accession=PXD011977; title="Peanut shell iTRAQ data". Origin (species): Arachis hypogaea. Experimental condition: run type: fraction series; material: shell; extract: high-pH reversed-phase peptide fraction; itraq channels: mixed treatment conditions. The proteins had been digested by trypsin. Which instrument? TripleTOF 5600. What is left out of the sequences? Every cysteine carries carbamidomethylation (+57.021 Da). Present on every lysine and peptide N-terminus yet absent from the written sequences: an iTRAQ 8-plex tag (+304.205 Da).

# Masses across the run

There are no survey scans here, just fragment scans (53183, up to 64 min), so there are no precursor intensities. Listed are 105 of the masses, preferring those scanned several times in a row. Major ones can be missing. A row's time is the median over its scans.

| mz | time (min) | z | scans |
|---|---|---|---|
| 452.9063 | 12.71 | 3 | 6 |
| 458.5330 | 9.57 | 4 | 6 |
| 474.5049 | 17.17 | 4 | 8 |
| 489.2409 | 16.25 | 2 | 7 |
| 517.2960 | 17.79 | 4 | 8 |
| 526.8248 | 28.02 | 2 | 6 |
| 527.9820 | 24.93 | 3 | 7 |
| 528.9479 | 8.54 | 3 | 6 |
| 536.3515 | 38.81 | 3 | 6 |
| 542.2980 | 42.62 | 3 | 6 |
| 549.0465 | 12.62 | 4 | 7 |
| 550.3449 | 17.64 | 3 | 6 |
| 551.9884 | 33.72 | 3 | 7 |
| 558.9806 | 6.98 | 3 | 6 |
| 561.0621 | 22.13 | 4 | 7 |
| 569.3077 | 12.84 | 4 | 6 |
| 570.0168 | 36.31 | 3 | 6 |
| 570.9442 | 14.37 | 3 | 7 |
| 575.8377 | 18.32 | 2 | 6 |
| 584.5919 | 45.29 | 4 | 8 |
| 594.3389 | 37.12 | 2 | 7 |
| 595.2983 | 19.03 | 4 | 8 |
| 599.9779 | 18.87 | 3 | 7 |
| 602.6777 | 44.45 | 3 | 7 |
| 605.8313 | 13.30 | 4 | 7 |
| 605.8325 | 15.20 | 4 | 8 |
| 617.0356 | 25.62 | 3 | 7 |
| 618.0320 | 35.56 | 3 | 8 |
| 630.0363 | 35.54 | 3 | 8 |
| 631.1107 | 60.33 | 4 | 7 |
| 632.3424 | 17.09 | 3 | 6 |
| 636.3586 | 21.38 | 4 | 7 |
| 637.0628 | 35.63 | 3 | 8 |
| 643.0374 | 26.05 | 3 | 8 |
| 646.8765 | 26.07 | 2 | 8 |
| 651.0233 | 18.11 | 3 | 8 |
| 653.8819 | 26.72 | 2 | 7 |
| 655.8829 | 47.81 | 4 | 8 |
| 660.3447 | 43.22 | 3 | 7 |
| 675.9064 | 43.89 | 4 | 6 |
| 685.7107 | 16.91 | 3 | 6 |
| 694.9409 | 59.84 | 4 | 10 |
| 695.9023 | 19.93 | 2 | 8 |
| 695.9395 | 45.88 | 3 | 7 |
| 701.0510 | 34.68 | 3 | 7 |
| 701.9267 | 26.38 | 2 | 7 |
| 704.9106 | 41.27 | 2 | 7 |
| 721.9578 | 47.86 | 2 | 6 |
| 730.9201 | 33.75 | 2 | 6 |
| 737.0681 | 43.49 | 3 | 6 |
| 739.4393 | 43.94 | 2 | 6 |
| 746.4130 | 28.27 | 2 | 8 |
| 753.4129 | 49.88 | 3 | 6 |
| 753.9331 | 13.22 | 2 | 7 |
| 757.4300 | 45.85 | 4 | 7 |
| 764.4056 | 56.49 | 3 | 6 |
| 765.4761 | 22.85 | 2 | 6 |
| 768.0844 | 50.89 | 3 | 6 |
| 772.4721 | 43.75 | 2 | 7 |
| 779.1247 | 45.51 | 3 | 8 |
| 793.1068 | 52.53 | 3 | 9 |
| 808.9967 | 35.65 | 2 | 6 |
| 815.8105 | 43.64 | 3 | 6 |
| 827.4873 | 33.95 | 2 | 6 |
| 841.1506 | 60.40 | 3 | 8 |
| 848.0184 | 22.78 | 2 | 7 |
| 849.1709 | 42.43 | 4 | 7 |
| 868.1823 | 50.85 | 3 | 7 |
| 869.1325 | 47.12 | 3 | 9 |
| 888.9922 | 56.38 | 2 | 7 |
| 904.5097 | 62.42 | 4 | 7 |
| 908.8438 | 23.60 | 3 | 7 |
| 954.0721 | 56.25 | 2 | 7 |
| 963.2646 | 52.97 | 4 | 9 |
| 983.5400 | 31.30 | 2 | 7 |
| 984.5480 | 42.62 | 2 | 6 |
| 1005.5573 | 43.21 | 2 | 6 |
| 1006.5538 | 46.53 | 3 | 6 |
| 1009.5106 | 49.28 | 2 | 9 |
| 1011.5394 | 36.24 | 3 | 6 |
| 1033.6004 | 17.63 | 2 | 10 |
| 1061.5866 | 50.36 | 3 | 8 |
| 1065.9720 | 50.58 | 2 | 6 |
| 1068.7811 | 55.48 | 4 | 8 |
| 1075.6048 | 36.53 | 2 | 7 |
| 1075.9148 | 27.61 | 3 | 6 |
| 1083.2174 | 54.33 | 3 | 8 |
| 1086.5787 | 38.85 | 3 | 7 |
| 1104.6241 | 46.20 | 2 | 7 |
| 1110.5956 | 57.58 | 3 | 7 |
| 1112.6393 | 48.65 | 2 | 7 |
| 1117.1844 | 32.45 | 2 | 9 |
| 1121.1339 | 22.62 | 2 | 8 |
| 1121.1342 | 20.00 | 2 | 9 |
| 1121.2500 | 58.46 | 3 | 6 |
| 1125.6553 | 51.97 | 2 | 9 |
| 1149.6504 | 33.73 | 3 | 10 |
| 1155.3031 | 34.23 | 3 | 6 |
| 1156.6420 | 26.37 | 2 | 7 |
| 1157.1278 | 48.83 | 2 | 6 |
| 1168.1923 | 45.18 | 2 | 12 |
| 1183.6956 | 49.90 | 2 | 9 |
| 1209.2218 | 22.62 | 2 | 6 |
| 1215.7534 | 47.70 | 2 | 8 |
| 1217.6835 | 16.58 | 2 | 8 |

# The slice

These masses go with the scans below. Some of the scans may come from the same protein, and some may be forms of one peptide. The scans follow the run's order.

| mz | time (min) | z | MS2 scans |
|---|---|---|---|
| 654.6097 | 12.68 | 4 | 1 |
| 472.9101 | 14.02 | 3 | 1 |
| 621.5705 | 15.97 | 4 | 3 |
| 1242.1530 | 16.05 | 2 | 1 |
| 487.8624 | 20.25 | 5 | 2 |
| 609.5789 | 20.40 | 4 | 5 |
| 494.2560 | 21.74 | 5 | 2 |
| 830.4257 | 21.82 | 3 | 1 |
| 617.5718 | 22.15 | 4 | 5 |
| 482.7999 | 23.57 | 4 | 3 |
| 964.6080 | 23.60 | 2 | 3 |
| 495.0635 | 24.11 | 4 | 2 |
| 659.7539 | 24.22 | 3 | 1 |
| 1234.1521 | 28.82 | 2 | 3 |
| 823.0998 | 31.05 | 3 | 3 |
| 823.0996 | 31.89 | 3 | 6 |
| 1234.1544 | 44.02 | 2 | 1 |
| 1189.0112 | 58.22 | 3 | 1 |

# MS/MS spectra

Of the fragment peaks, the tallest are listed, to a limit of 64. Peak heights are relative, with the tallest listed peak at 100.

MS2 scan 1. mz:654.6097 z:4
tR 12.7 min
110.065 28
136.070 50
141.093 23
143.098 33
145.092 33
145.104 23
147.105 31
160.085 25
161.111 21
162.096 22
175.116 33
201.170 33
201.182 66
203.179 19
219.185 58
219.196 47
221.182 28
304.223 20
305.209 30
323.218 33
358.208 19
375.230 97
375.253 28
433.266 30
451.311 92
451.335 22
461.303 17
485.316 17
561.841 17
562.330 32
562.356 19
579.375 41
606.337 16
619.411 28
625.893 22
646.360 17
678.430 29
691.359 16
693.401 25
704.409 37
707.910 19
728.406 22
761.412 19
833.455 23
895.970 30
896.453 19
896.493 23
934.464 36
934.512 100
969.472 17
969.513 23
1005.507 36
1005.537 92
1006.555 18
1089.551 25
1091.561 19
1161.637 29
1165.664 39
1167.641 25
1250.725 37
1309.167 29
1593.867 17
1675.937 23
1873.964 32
Candidate: KQEQQYFDDM[+15.9949]VQK, high, 90%
What each peak is:
ion	m/z
y1	451.311
y2	579.375
b4²⁺	561.841
b5	1250.725
b9²⁺	895.970
b10²⁺	969.472
y2-NH3	562.356
intact tag	305.209

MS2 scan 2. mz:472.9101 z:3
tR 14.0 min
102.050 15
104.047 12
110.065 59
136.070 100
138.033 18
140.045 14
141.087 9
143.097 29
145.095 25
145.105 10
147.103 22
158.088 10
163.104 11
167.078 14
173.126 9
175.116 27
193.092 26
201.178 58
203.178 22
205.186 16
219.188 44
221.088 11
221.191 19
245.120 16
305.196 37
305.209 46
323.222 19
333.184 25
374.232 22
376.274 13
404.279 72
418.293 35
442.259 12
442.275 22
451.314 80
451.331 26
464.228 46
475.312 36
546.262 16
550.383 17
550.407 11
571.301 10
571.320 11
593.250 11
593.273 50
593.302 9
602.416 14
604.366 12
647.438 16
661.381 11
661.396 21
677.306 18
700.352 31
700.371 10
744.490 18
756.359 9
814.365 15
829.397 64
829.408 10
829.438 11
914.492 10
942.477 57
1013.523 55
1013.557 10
Candidate: VAEGYEMASR, very high, 99%
What each peak is:
ion	m/z
y1	175.116
y3	333.184
y4	464.228
y5	593.273
b1	404.279
b2	475.312
b3	604.366
b4	661.381
y2-NH3	245.120
intact tag	305.209

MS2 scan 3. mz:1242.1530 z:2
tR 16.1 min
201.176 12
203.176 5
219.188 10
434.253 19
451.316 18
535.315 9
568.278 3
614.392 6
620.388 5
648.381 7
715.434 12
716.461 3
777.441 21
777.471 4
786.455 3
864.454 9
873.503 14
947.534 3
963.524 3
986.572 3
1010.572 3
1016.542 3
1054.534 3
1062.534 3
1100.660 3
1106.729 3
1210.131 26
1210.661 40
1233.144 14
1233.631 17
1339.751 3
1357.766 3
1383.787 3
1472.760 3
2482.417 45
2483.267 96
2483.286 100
Candidate: ETIESM[+15.9949]DEQNLSATYK, very high, 99%
What each peak is:
ion	m/z
y1	451.316
y2	614.392
y3	715.434
y4	786.455
y5	873.503
y6	986.572
y10	1472.760
b1	434.253
b3	648.381
b4	777.441
b5	864.454
y8-H2O	1210.661
a3	620.388
p-H2O²⁺	1233.144
p-NH3²⁺	1233.631

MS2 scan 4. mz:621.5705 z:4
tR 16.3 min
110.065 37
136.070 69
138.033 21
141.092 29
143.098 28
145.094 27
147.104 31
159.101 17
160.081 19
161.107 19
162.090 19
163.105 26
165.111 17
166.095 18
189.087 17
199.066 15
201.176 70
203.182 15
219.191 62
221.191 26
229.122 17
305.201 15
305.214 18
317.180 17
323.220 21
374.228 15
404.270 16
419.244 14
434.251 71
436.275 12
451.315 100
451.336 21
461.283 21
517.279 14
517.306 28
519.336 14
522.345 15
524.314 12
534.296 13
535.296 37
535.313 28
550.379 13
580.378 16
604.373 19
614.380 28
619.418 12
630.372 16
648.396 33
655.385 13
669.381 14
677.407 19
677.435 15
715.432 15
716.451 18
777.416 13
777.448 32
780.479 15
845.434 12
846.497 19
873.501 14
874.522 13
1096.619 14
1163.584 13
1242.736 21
Same neutral mass as scan 3, in a different charge state and at about the same time. Recurring here: that scan's b1, b3, y1, y2, y3 and y5.
Candidate: ETIESM[+15.9949]DEQNLSATYK, very high, 99%
What each peak is:
ion	m/z
y1	451.315
y2	614.380
y3	715.432
y5	873.501
b1	434.251
b2	535.296
b3	648.396
b4	777.416
b3-H2O	630.372
intact tag	305.214

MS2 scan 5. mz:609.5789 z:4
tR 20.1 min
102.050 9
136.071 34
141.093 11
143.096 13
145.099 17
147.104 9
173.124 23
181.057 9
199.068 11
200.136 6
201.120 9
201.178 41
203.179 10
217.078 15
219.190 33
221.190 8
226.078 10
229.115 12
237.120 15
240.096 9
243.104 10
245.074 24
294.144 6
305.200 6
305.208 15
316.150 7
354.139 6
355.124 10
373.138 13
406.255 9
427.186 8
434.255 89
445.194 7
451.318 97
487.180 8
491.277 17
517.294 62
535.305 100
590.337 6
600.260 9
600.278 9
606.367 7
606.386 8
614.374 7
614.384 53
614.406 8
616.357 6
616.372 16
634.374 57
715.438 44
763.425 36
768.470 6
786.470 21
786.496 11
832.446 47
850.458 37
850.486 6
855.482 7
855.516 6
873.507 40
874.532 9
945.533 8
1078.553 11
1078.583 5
Candidate: ETVESIDEQNLSATYK, very high, 99%
What each peak is:
ion	m/z
y1	451.318
y2	614.384
y3	715.438
y4	786.470
y5	873.507
b1	434.255
b2	535.305
b3	634.374
b4	763.425
b5	850.458
b7	1078.553
y4-H2O	768.470
y5-H2O	855.482
b2-H2O	517.294
b3-H2O	616.357
b5-H2O	832.446
b6-H2O	945.533
a1	406.255
a3	606.367
internal VES	316.150
internal DEQ-H2O	355.124
internal DEQ	373.138
internal ESID	445.194
internal DEQN	487.180

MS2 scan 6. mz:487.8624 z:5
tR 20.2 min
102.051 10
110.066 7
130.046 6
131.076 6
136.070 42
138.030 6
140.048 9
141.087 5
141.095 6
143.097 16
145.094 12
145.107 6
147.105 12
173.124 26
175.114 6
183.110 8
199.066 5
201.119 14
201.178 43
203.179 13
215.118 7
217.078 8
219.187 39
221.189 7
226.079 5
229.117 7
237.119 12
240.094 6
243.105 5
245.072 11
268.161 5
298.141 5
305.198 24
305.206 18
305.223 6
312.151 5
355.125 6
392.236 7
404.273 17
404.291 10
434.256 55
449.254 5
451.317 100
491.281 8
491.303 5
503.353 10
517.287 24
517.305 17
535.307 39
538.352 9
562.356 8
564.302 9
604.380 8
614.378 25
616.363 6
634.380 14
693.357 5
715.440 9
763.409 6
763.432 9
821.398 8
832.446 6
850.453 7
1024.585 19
Same neutral mass as scan 5, in a different charge state and at about the same time. Shared peaks include scan 5's b1, b2, b3, b4, b5, y1, y2 and y3.
Candidate: ETVESIDEQNLSATYK, very high, 99%
What each peak is:
ion	m/z
y1	451.317
y2	614.378
y3	715.440
b1	434.256
b2	535.307
b3	634.380
b4	763.409
b5	850.453
b2-H2O	517.287
b3-H2O	616.363
b5-H2O	832.446

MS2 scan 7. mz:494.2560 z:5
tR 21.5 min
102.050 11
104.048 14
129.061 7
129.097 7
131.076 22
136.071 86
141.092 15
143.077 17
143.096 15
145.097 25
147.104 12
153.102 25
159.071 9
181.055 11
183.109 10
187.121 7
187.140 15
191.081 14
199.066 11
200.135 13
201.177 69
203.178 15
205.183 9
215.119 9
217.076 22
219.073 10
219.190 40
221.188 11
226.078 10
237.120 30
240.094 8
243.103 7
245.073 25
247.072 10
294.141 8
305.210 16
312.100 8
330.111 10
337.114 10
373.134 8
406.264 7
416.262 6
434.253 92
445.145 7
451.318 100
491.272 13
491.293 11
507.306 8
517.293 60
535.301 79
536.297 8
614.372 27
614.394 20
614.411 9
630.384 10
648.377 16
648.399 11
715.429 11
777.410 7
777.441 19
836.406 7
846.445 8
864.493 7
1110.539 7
Relative to scan 4, the neutral mass is about 16.01 Da lighter. The peaks in common include that scan's b1, b2, y1, y2 and y3.
Candidate: ETIESMDEQNLSATYK, very high, 99%
What each peak is:
ion	m/z
y1	451.318
y2	614.372
y3	715.429
b1	434.253
b2	535.301
b3	648.377
b4	777.441
b7	1110.539
b2-H2O	517.293
b3-H2O	630.384
b5-H2O	846.445
a1	406.264
a2	507.306
internal DEQ	373.134
intact tag	305.210

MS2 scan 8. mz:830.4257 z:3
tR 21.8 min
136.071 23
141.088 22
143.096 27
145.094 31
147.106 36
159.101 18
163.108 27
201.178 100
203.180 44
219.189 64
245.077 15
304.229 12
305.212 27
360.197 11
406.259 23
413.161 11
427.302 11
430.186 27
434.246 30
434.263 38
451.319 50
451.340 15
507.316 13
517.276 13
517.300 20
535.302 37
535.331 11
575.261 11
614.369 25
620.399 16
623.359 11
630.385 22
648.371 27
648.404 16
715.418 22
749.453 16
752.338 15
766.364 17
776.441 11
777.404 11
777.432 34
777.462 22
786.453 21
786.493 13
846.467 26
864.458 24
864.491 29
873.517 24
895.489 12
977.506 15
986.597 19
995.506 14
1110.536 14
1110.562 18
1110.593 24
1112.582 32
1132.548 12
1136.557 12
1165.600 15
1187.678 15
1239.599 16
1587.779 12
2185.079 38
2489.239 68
Against scan 7, the neutral mass is about 22.01 Da heavier. Shared peaks include that scan's b1, b2, b4, b7, y1 and y3.
Candidate: ETIESMDEQNLSATYK + a sodium ion in place of a proton (+21.982 Da) (site open), high, 90%
What each peak is:
ion	m/z
y1	451.319
y3	715.418
y4	786.453
y6	986.597
b1	434.263
b2	535.302
b4	777.432
b5	864.458
b6	995.506
b7	1110.536
b2-H2O	517.300
b3-H2O	630.385
b5-H2O	846.467
b6-H2O	977.506
a1	406.259
a2	507.316
a3	620.399
p	2489.239
intact tag	305.212

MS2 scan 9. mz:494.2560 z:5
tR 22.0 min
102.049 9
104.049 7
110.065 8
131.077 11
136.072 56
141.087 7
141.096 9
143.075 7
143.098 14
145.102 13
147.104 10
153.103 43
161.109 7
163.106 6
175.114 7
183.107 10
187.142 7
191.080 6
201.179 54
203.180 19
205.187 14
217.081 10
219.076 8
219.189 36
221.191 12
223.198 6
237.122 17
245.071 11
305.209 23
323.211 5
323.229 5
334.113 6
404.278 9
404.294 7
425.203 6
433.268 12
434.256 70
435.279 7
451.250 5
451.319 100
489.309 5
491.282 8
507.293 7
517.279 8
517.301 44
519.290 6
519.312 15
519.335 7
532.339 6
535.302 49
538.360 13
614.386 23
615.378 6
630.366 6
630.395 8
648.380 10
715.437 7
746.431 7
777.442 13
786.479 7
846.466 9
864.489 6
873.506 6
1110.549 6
The same precursor as scan 7 and at about the same time. The peaks in common include that scan's b1, b2, b3, b4, b7, y1, y2 and y3.
Candidate: ETIESMDEQNLSATYK, very high, 99%
What each peak is:
ion	m/z
y1	451.319
y2	614.386
y3	715.437
y4	786.479
y5	873.506
b1	434.256
b2	535.302
b3	648.380
b4	777.442
b7	1110.549
b2-H2O	517.301
b3-H2O	630.366
b5-H2O	846.466

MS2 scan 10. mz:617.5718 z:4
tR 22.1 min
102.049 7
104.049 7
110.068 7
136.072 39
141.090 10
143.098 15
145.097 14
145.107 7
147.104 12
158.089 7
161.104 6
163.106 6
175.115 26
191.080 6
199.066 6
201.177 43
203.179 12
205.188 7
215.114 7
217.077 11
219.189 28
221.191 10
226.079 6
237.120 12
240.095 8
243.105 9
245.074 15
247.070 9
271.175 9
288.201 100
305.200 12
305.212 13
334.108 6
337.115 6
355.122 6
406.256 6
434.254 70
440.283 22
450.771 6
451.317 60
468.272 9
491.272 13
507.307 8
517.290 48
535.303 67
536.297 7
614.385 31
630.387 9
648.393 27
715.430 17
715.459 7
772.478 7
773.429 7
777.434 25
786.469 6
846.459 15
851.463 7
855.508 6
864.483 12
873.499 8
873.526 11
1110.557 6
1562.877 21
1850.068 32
The same neutral mass as scan 7, at another charge. Recurring here: that scan's b1, b2, b4, y1, y2 and y3.
Candidate: ETIESMDEQNLSATYK, very high, 99%
What each peak is:
ion	m/z
y1	451.317
y2	614.385
y3	715.430
y4	786.469
y5	873.499
b1	434.254
b2	535.303
b3	648.393
b4	777.434
b2-H2O	517.290
b3-H2O	630.387
b5-H2O	846.459
a1	406.256
a2	507.307
internal SMD	334.108
intact tag	305.212

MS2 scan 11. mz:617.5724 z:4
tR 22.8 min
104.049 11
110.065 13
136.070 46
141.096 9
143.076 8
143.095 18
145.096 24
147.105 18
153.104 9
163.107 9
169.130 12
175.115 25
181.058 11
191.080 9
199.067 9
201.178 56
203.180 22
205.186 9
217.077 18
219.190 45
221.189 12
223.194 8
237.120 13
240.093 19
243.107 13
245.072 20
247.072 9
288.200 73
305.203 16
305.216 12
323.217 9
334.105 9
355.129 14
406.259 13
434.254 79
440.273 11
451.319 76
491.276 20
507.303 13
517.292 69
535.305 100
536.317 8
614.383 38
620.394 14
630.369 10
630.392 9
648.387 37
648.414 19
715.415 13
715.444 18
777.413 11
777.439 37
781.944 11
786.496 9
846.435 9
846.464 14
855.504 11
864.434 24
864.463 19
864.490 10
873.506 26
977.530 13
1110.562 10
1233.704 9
The same precursor as scan 10. The peaks in common include that scan's b1, b2, b3, b4, y1, y2 and y5.
Candidate: ETIESMDEQNLSATYK, very high, 99%
What each peak is:
ion	m/z
y1	451.319
y2	614.383
y5	873.506
b1	434.254
b2	535.305
b3	648.387
b4	777.439
b5	864.463
b2-H2O	517.292
a1	406.259
a2	507.303
a3	620.394
internal QN	243.107
internal SMD	334.105
intact tag	305.216

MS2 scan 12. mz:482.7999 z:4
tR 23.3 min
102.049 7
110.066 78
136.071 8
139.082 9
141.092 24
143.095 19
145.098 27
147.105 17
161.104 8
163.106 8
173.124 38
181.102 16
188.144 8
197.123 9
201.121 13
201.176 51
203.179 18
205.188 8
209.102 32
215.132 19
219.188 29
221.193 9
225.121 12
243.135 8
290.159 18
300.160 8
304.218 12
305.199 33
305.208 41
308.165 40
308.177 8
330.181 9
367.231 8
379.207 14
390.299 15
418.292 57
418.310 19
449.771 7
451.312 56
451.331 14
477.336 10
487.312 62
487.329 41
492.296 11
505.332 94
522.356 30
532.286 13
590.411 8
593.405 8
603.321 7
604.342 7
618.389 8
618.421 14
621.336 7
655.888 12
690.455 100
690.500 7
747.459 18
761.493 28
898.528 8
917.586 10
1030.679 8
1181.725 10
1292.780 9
Candidate: LSIEIGIHAPAAK, very high, 99%
What each peak is:
ion	m/z
y1	451.312
y2	522.356
y4	690.455
y5	761.493
y6	898.528
y6²⁺	449.771
y9	1181.725
y10²⁺	655.888
b1	418.292
b2	505.332
b3	618.421
b4	747.459
y10-H2O	1292.780
b2-H2O	487.312
a1	390.299
a2	477.336
a3	590.411
internal GIHA	379.207

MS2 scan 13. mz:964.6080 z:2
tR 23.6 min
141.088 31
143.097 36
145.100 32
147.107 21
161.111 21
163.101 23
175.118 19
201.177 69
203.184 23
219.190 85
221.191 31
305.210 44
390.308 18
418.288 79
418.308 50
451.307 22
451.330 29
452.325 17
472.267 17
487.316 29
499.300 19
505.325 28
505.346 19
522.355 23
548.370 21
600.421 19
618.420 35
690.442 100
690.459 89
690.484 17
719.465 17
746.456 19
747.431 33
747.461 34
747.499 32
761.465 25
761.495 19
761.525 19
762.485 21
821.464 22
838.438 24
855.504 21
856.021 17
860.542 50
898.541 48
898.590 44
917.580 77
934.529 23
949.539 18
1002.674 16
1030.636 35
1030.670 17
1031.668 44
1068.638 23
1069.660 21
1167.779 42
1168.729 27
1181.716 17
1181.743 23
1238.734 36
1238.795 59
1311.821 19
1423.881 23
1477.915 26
The same neutral mass as scan 12, at another charge and at about the same time. Shared peaks include scan 12's b2, b3, b4, y2, y4, y5, y6 and y9.
Candidate: LSIEIGIHAPAAK, very high, 99%
What each peak is:
ion	m/z
y2	522.355
y4	690.442
y5	761.495
y6	898.541
y8	1068.638
y9	1181.743
y11	1423.881
b2	505.325
b3	618.420
b4	747.461
b5	860.542
b7	1030.636
b9	1238.734
y12-NH3²⁺	747.431
b2-H2O	487.316
a1	390.308
a4	719.465

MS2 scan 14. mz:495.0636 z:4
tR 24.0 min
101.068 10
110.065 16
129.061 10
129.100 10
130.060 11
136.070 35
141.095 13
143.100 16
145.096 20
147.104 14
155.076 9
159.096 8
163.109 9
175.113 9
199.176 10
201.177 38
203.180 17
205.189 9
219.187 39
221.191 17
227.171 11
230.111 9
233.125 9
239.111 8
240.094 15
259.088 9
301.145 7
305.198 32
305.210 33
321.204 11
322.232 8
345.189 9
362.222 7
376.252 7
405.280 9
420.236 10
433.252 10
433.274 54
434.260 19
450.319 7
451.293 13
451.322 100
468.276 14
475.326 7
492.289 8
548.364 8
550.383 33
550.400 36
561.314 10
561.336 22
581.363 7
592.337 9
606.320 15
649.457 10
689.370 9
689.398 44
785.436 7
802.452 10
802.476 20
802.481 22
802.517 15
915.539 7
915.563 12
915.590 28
Candidate: QQQILLATQVVK, very high, 99%
What each peak is:
ion	m/z
y1	451.322
y2	550.383
y3	649.457
b1	433.274
b2	561.336
b3	689.398
b4	802.476
b5	915.563
b4-NH3	785.436
a1	405.280

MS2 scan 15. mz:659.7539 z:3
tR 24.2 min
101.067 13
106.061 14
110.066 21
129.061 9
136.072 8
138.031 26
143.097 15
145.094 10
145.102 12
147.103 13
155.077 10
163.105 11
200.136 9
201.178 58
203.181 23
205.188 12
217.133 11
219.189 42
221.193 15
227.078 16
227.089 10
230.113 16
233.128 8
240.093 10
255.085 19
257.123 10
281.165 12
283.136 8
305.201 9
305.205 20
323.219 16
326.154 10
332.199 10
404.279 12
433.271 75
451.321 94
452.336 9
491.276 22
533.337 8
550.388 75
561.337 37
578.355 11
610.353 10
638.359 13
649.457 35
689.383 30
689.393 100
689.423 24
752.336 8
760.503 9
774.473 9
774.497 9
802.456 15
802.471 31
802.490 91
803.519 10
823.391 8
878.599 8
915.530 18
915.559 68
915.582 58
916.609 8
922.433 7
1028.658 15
The same neutral mass as scan 14, in a different charge state and at about the same time. Recurring here: that scan's b1, b2, b3, b4, b5, y1, y2 and y3.
Candidate: QQQILLATQVVK, very high, 99%
What each peak is:
ion	m/z
y1	451.321
y2	550.388
y3	649.457
b1	433.271
b2	561.337
b3	689.393
b4	802.471
b5	915.559
b6	1028.658
a2	533.337

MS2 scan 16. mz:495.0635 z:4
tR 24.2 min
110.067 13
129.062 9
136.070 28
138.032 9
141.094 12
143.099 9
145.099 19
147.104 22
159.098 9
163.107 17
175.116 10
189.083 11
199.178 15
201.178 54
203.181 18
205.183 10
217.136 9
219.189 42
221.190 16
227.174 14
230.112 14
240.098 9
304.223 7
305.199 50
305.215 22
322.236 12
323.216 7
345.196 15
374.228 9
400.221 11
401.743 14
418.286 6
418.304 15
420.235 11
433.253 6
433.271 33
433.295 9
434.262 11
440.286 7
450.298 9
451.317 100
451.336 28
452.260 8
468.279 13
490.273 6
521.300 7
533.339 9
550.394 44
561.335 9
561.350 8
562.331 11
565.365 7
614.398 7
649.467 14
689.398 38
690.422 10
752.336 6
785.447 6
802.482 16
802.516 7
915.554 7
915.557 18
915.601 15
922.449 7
Same precursor as scan 14 and at about the same time. Recurring here: that scan's b1, b2, b3, b4, b5, y1, y2 and y3.
Candidate: QQQILLATQVVK, very high, 99%
What each peak is:
ion	m/z
y1	451.317
y2	550.394
y3	649.467
b1	433.271
b2	561.335
b3	689.398
b4	802.482
b5	915.557
b4-NH3	785.447
a2	533.339
internal ATQV	400.221
intact tag	305.215

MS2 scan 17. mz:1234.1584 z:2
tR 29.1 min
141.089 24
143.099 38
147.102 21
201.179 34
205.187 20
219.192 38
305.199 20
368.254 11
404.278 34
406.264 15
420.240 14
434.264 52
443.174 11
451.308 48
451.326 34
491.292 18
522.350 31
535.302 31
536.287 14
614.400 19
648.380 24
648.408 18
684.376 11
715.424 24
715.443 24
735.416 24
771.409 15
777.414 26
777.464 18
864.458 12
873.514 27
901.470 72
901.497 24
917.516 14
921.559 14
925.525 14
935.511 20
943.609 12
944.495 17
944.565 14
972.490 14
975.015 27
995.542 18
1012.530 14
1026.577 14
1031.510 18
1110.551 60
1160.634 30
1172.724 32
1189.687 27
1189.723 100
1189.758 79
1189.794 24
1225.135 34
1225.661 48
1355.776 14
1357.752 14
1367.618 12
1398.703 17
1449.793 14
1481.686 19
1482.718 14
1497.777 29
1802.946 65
Same neutral mass as scan 11, in a different charge state, but 6 min later. The peaks in common include that scan's b2, b3, b5, y1 and y5.
Candidate: ETIESMDEQNLSATYK, very high, 98%
What each peak is:
ion	m/z
y1	451.326
y3	715.424
y5	873.514
y9	1357.752
b2	535.302
b3	648.380
b4	777.414
b5	864.458
b7	1110.551
b9	1367.618
b10	1481.686
a1	406.264
p-H2O²⁺	1225.135

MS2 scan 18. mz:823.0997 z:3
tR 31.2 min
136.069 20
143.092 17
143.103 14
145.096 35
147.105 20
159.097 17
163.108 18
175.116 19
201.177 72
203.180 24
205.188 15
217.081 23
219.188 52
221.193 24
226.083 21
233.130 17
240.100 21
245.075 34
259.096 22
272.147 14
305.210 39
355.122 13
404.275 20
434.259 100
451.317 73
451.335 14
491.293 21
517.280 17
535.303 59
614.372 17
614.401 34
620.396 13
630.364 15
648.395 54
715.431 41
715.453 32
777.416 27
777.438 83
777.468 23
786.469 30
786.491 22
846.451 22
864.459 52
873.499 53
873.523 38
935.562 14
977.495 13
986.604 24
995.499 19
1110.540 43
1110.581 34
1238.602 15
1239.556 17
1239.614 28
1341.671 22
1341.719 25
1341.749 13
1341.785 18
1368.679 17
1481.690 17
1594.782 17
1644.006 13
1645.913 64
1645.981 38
The same neutral mass as scan 11, at another charge, but 8 min later. The peaks in common include that scan's b1, b2, b3, b4, b5, y1, y2 and y5.
Candidate: ETIESMDEQNLSATYK, very high, 99%
What each peak is:
ion	m/z
y1	451.317
y2	614.372
y3	715.431
y4	786.469
y5	873.499
b1	434.259
b2	535.303
b3	648.395
b4	777.438
b5	864.459
b6	995.499
b7	1110.540
b8	1239.556
b10	1481.690
b11	1594.782
b3-H2O	630.364
b5-H2O	846.451
b6-H2O	977.495
a3	620.396

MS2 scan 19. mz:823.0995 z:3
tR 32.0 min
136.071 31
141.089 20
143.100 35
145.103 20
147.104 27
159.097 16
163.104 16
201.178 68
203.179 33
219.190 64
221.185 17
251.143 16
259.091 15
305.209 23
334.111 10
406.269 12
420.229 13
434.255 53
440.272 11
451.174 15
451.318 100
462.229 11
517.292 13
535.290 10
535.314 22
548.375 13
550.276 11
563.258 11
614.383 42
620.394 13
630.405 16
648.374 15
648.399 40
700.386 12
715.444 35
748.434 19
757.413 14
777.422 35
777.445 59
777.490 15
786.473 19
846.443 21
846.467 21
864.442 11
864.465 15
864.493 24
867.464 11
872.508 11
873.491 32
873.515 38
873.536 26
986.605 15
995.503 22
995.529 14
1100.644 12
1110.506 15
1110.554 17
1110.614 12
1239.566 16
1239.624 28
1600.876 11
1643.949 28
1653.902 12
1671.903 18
The same precursor as scan 18. The peaks in common include that scan's b4, b5, b6, b8, y1, y2, y4 and y5.
Candidate: ETIESMDEQNLSATYK, very high, 99%
What each peak is:
ion	m/z
y1	451.318
y2	614.383
y4	786.473
y5	873.491
y7	1100.644
b1	434.255
b3	648.399
b4	777.422
b5	864.465
b6	995.503
b8	1239.566
b2-H2O	517.292
b5-H2O	846.443
a3	620.394

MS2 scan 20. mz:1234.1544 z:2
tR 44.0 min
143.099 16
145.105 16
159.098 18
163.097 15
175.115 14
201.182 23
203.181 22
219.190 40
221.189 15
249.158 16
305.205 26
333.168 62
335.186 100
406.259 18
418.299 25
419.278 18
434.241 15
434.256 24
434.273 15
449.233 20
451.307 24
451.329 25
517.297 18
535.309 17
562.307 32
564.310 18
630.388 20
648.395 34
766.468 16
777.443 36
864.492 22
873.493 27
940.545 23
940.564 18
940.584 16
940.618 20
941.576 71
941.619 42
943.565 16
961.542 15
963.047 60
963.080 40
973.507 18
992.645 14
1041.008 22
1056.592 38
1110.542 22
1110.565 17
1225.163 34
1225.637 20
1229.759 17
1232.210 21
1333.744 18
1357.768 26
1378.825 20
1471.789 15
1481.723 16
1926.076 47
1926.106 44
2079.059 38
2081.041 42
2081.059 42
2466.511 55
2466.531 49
Same precursor as scan 17, but 15 min later. The peaks in common include that scan's b2, b3, b7, y1 and y9.
Candidate: ETIESMDEQNLSATYK, high, 90%
What each peak is:
ion	m/z
y1	451.329
y5	873.493
y9	1357.768
b1	434.256
b2	535.309
b3	648.395
b4	777.443
b7	1110.542
b2-H2O	517.297
b3-H2O	630.388
a1	406.259
p-NH3²⁺	1225.637

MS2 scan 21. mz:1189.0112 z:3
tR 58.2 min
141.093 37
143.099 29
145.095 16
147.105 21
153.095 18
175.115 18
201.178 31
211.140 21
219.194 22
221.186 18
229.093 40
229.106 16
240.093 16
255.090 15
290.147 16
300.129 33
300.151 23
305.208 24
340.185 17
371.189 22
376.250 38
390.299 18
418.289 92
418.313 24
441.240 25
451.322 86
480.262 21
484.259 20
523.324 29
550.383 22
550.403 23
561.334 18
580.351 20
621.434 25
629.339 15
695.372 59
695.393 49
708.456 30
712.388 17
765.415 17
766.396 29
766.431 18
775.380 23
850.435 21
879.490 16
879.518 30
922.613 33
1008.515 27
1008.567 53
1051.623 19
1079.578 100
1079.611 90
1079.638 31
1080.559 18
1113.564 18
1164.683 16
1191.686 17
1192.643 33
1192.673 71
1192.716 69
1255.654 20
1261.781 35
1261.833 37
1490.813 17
Candidate: AFGDALEAIPMALAENSGLQPIETLSAVK, very high, 99%
What each peak is:
ion	m/z
y1	451.322
y2	550.383
y3	621.434
y4	708.456
y7	1051.623
y9	1261.781
b1	376.250
b2	523.324
b3	580.351
b4	695.372
b5	766.396
b6	879.490
b7	1008.515
b8	1079.578
b9	1192.643
internal PIE	340.185
internal PMALA	484.259

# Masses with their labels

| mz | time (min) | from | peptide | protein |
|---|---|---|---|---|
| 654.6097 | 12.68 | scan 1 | KQEQQYFDDM[+15.9949]VQK | T-complex protein 1 subunit epsilon (A0A444X0C6) |
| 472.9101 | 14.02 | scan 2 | VAEGYEMASR | T-complex protein 1 subunit epsilon (A0A444X0C6) |
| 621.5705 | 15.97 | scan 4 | ETIESM[+15.9949]DEQNLSATYK | a variant or close relative of Bet v I/Major latex protein domain-containing protein (A0A444XZU4) |
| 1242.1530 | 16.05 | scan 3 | ETIESM[+15.9949]DEQNLSATYK | a variant or close relative of Bet v I/Major latex protein domain-containing protein (A0A444XZU4) |
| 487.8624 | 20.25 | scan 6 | ETVESIDEQNLSATYK | Bet v I/Major latex protein domain-containing protein (A0A444XZU4) |
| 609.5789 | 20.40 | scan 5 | ETVESIDEQNLSATYK | Bet v I/Major latex protein domain-containing protein (A0A444XZU4) |
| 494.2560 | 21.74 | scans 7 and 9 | ETIESMDEQNLSATYK | a variant or close relative of Bet v I/Major latex protein domain-containing protein (A0A444XZU4) |
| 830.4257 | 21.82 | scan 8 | ETIESMDEQNLSATYK + a sodium ion in place of a proton (+21.982 Da) (site open) | a variant or close relative of Bet v I/Major latex protein domain-containing protein (A0A444XZU4) |
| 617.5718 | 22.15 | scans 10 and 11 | ETIESMDEQNLSATYK | a variant or close relative of Bet v I/Major latex protein domain-containing protein (A0A444XZU4) |
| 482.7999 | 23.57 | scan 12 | LSIEIGIHAPAAK | Bet v I/Major latex protein domain-containing protein (A0A444XZU4) |
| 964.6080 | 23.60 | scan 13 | LSIEIGIHAPAAK | Bet v I/Major latex protein domain-containing protein (A0A444XZU4) |
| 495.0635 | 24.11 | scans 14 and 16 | QQQILLATQVVK | T-complex protein 1 subunit epsilon (A0A444X0C6) |
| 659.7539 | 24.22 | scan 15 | QQQILLATQVVK | T-complex protein 1 subunit epsilon (A0A444X0C6) |
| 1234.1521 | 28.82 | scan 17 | ETIESMDEQNLSATYK | a variant or close relative of Bet v I/Major latex protein domain-containing protein (A0A444XZU4) |
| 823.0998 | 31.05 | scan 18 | ETIESMDEQNLSATYK | a variant or close relative of Bet v I/Major latex protein domain-containing protein (A0A444XZU4) |
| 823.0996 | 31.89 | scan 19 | ETIESMDEQNLSATYK | a variant or close relative of Bet v I/Major latex protein domain-containing protein (A0A444XZU4) |
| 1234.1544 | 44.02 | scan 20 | ETIESMDEQNLSATYK | a variant or close relative of Bet v I/Major latex protein domain-containing protein (A0A444XZU4) |
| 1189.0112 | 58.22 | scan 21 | AFGDALEAIPMALAENSGLQPIETLSAVK | T-complex protein 1 subunit epsilon (A0A444X0C6) |

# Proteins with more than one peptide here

- Scans 1, 2, 14, 15, 16 and 21: 4 peptides of T-complex protein 1 subunit epsilon (Ahy_B10g101769, A0A444X0C6). These scans cover residues 129-138, 275-287, 502-530 and 566-577 of its 591 residues.
- Scans 3, 4, 5, 6, 7, 8, 9, 10, 11, 12, 13, 17, 18, 19 and 20: 3 peptides of Bet v I/Major latex protein domain-containing protein (Ahy_B08g090263, A0A444XZU4) or of its close relatives.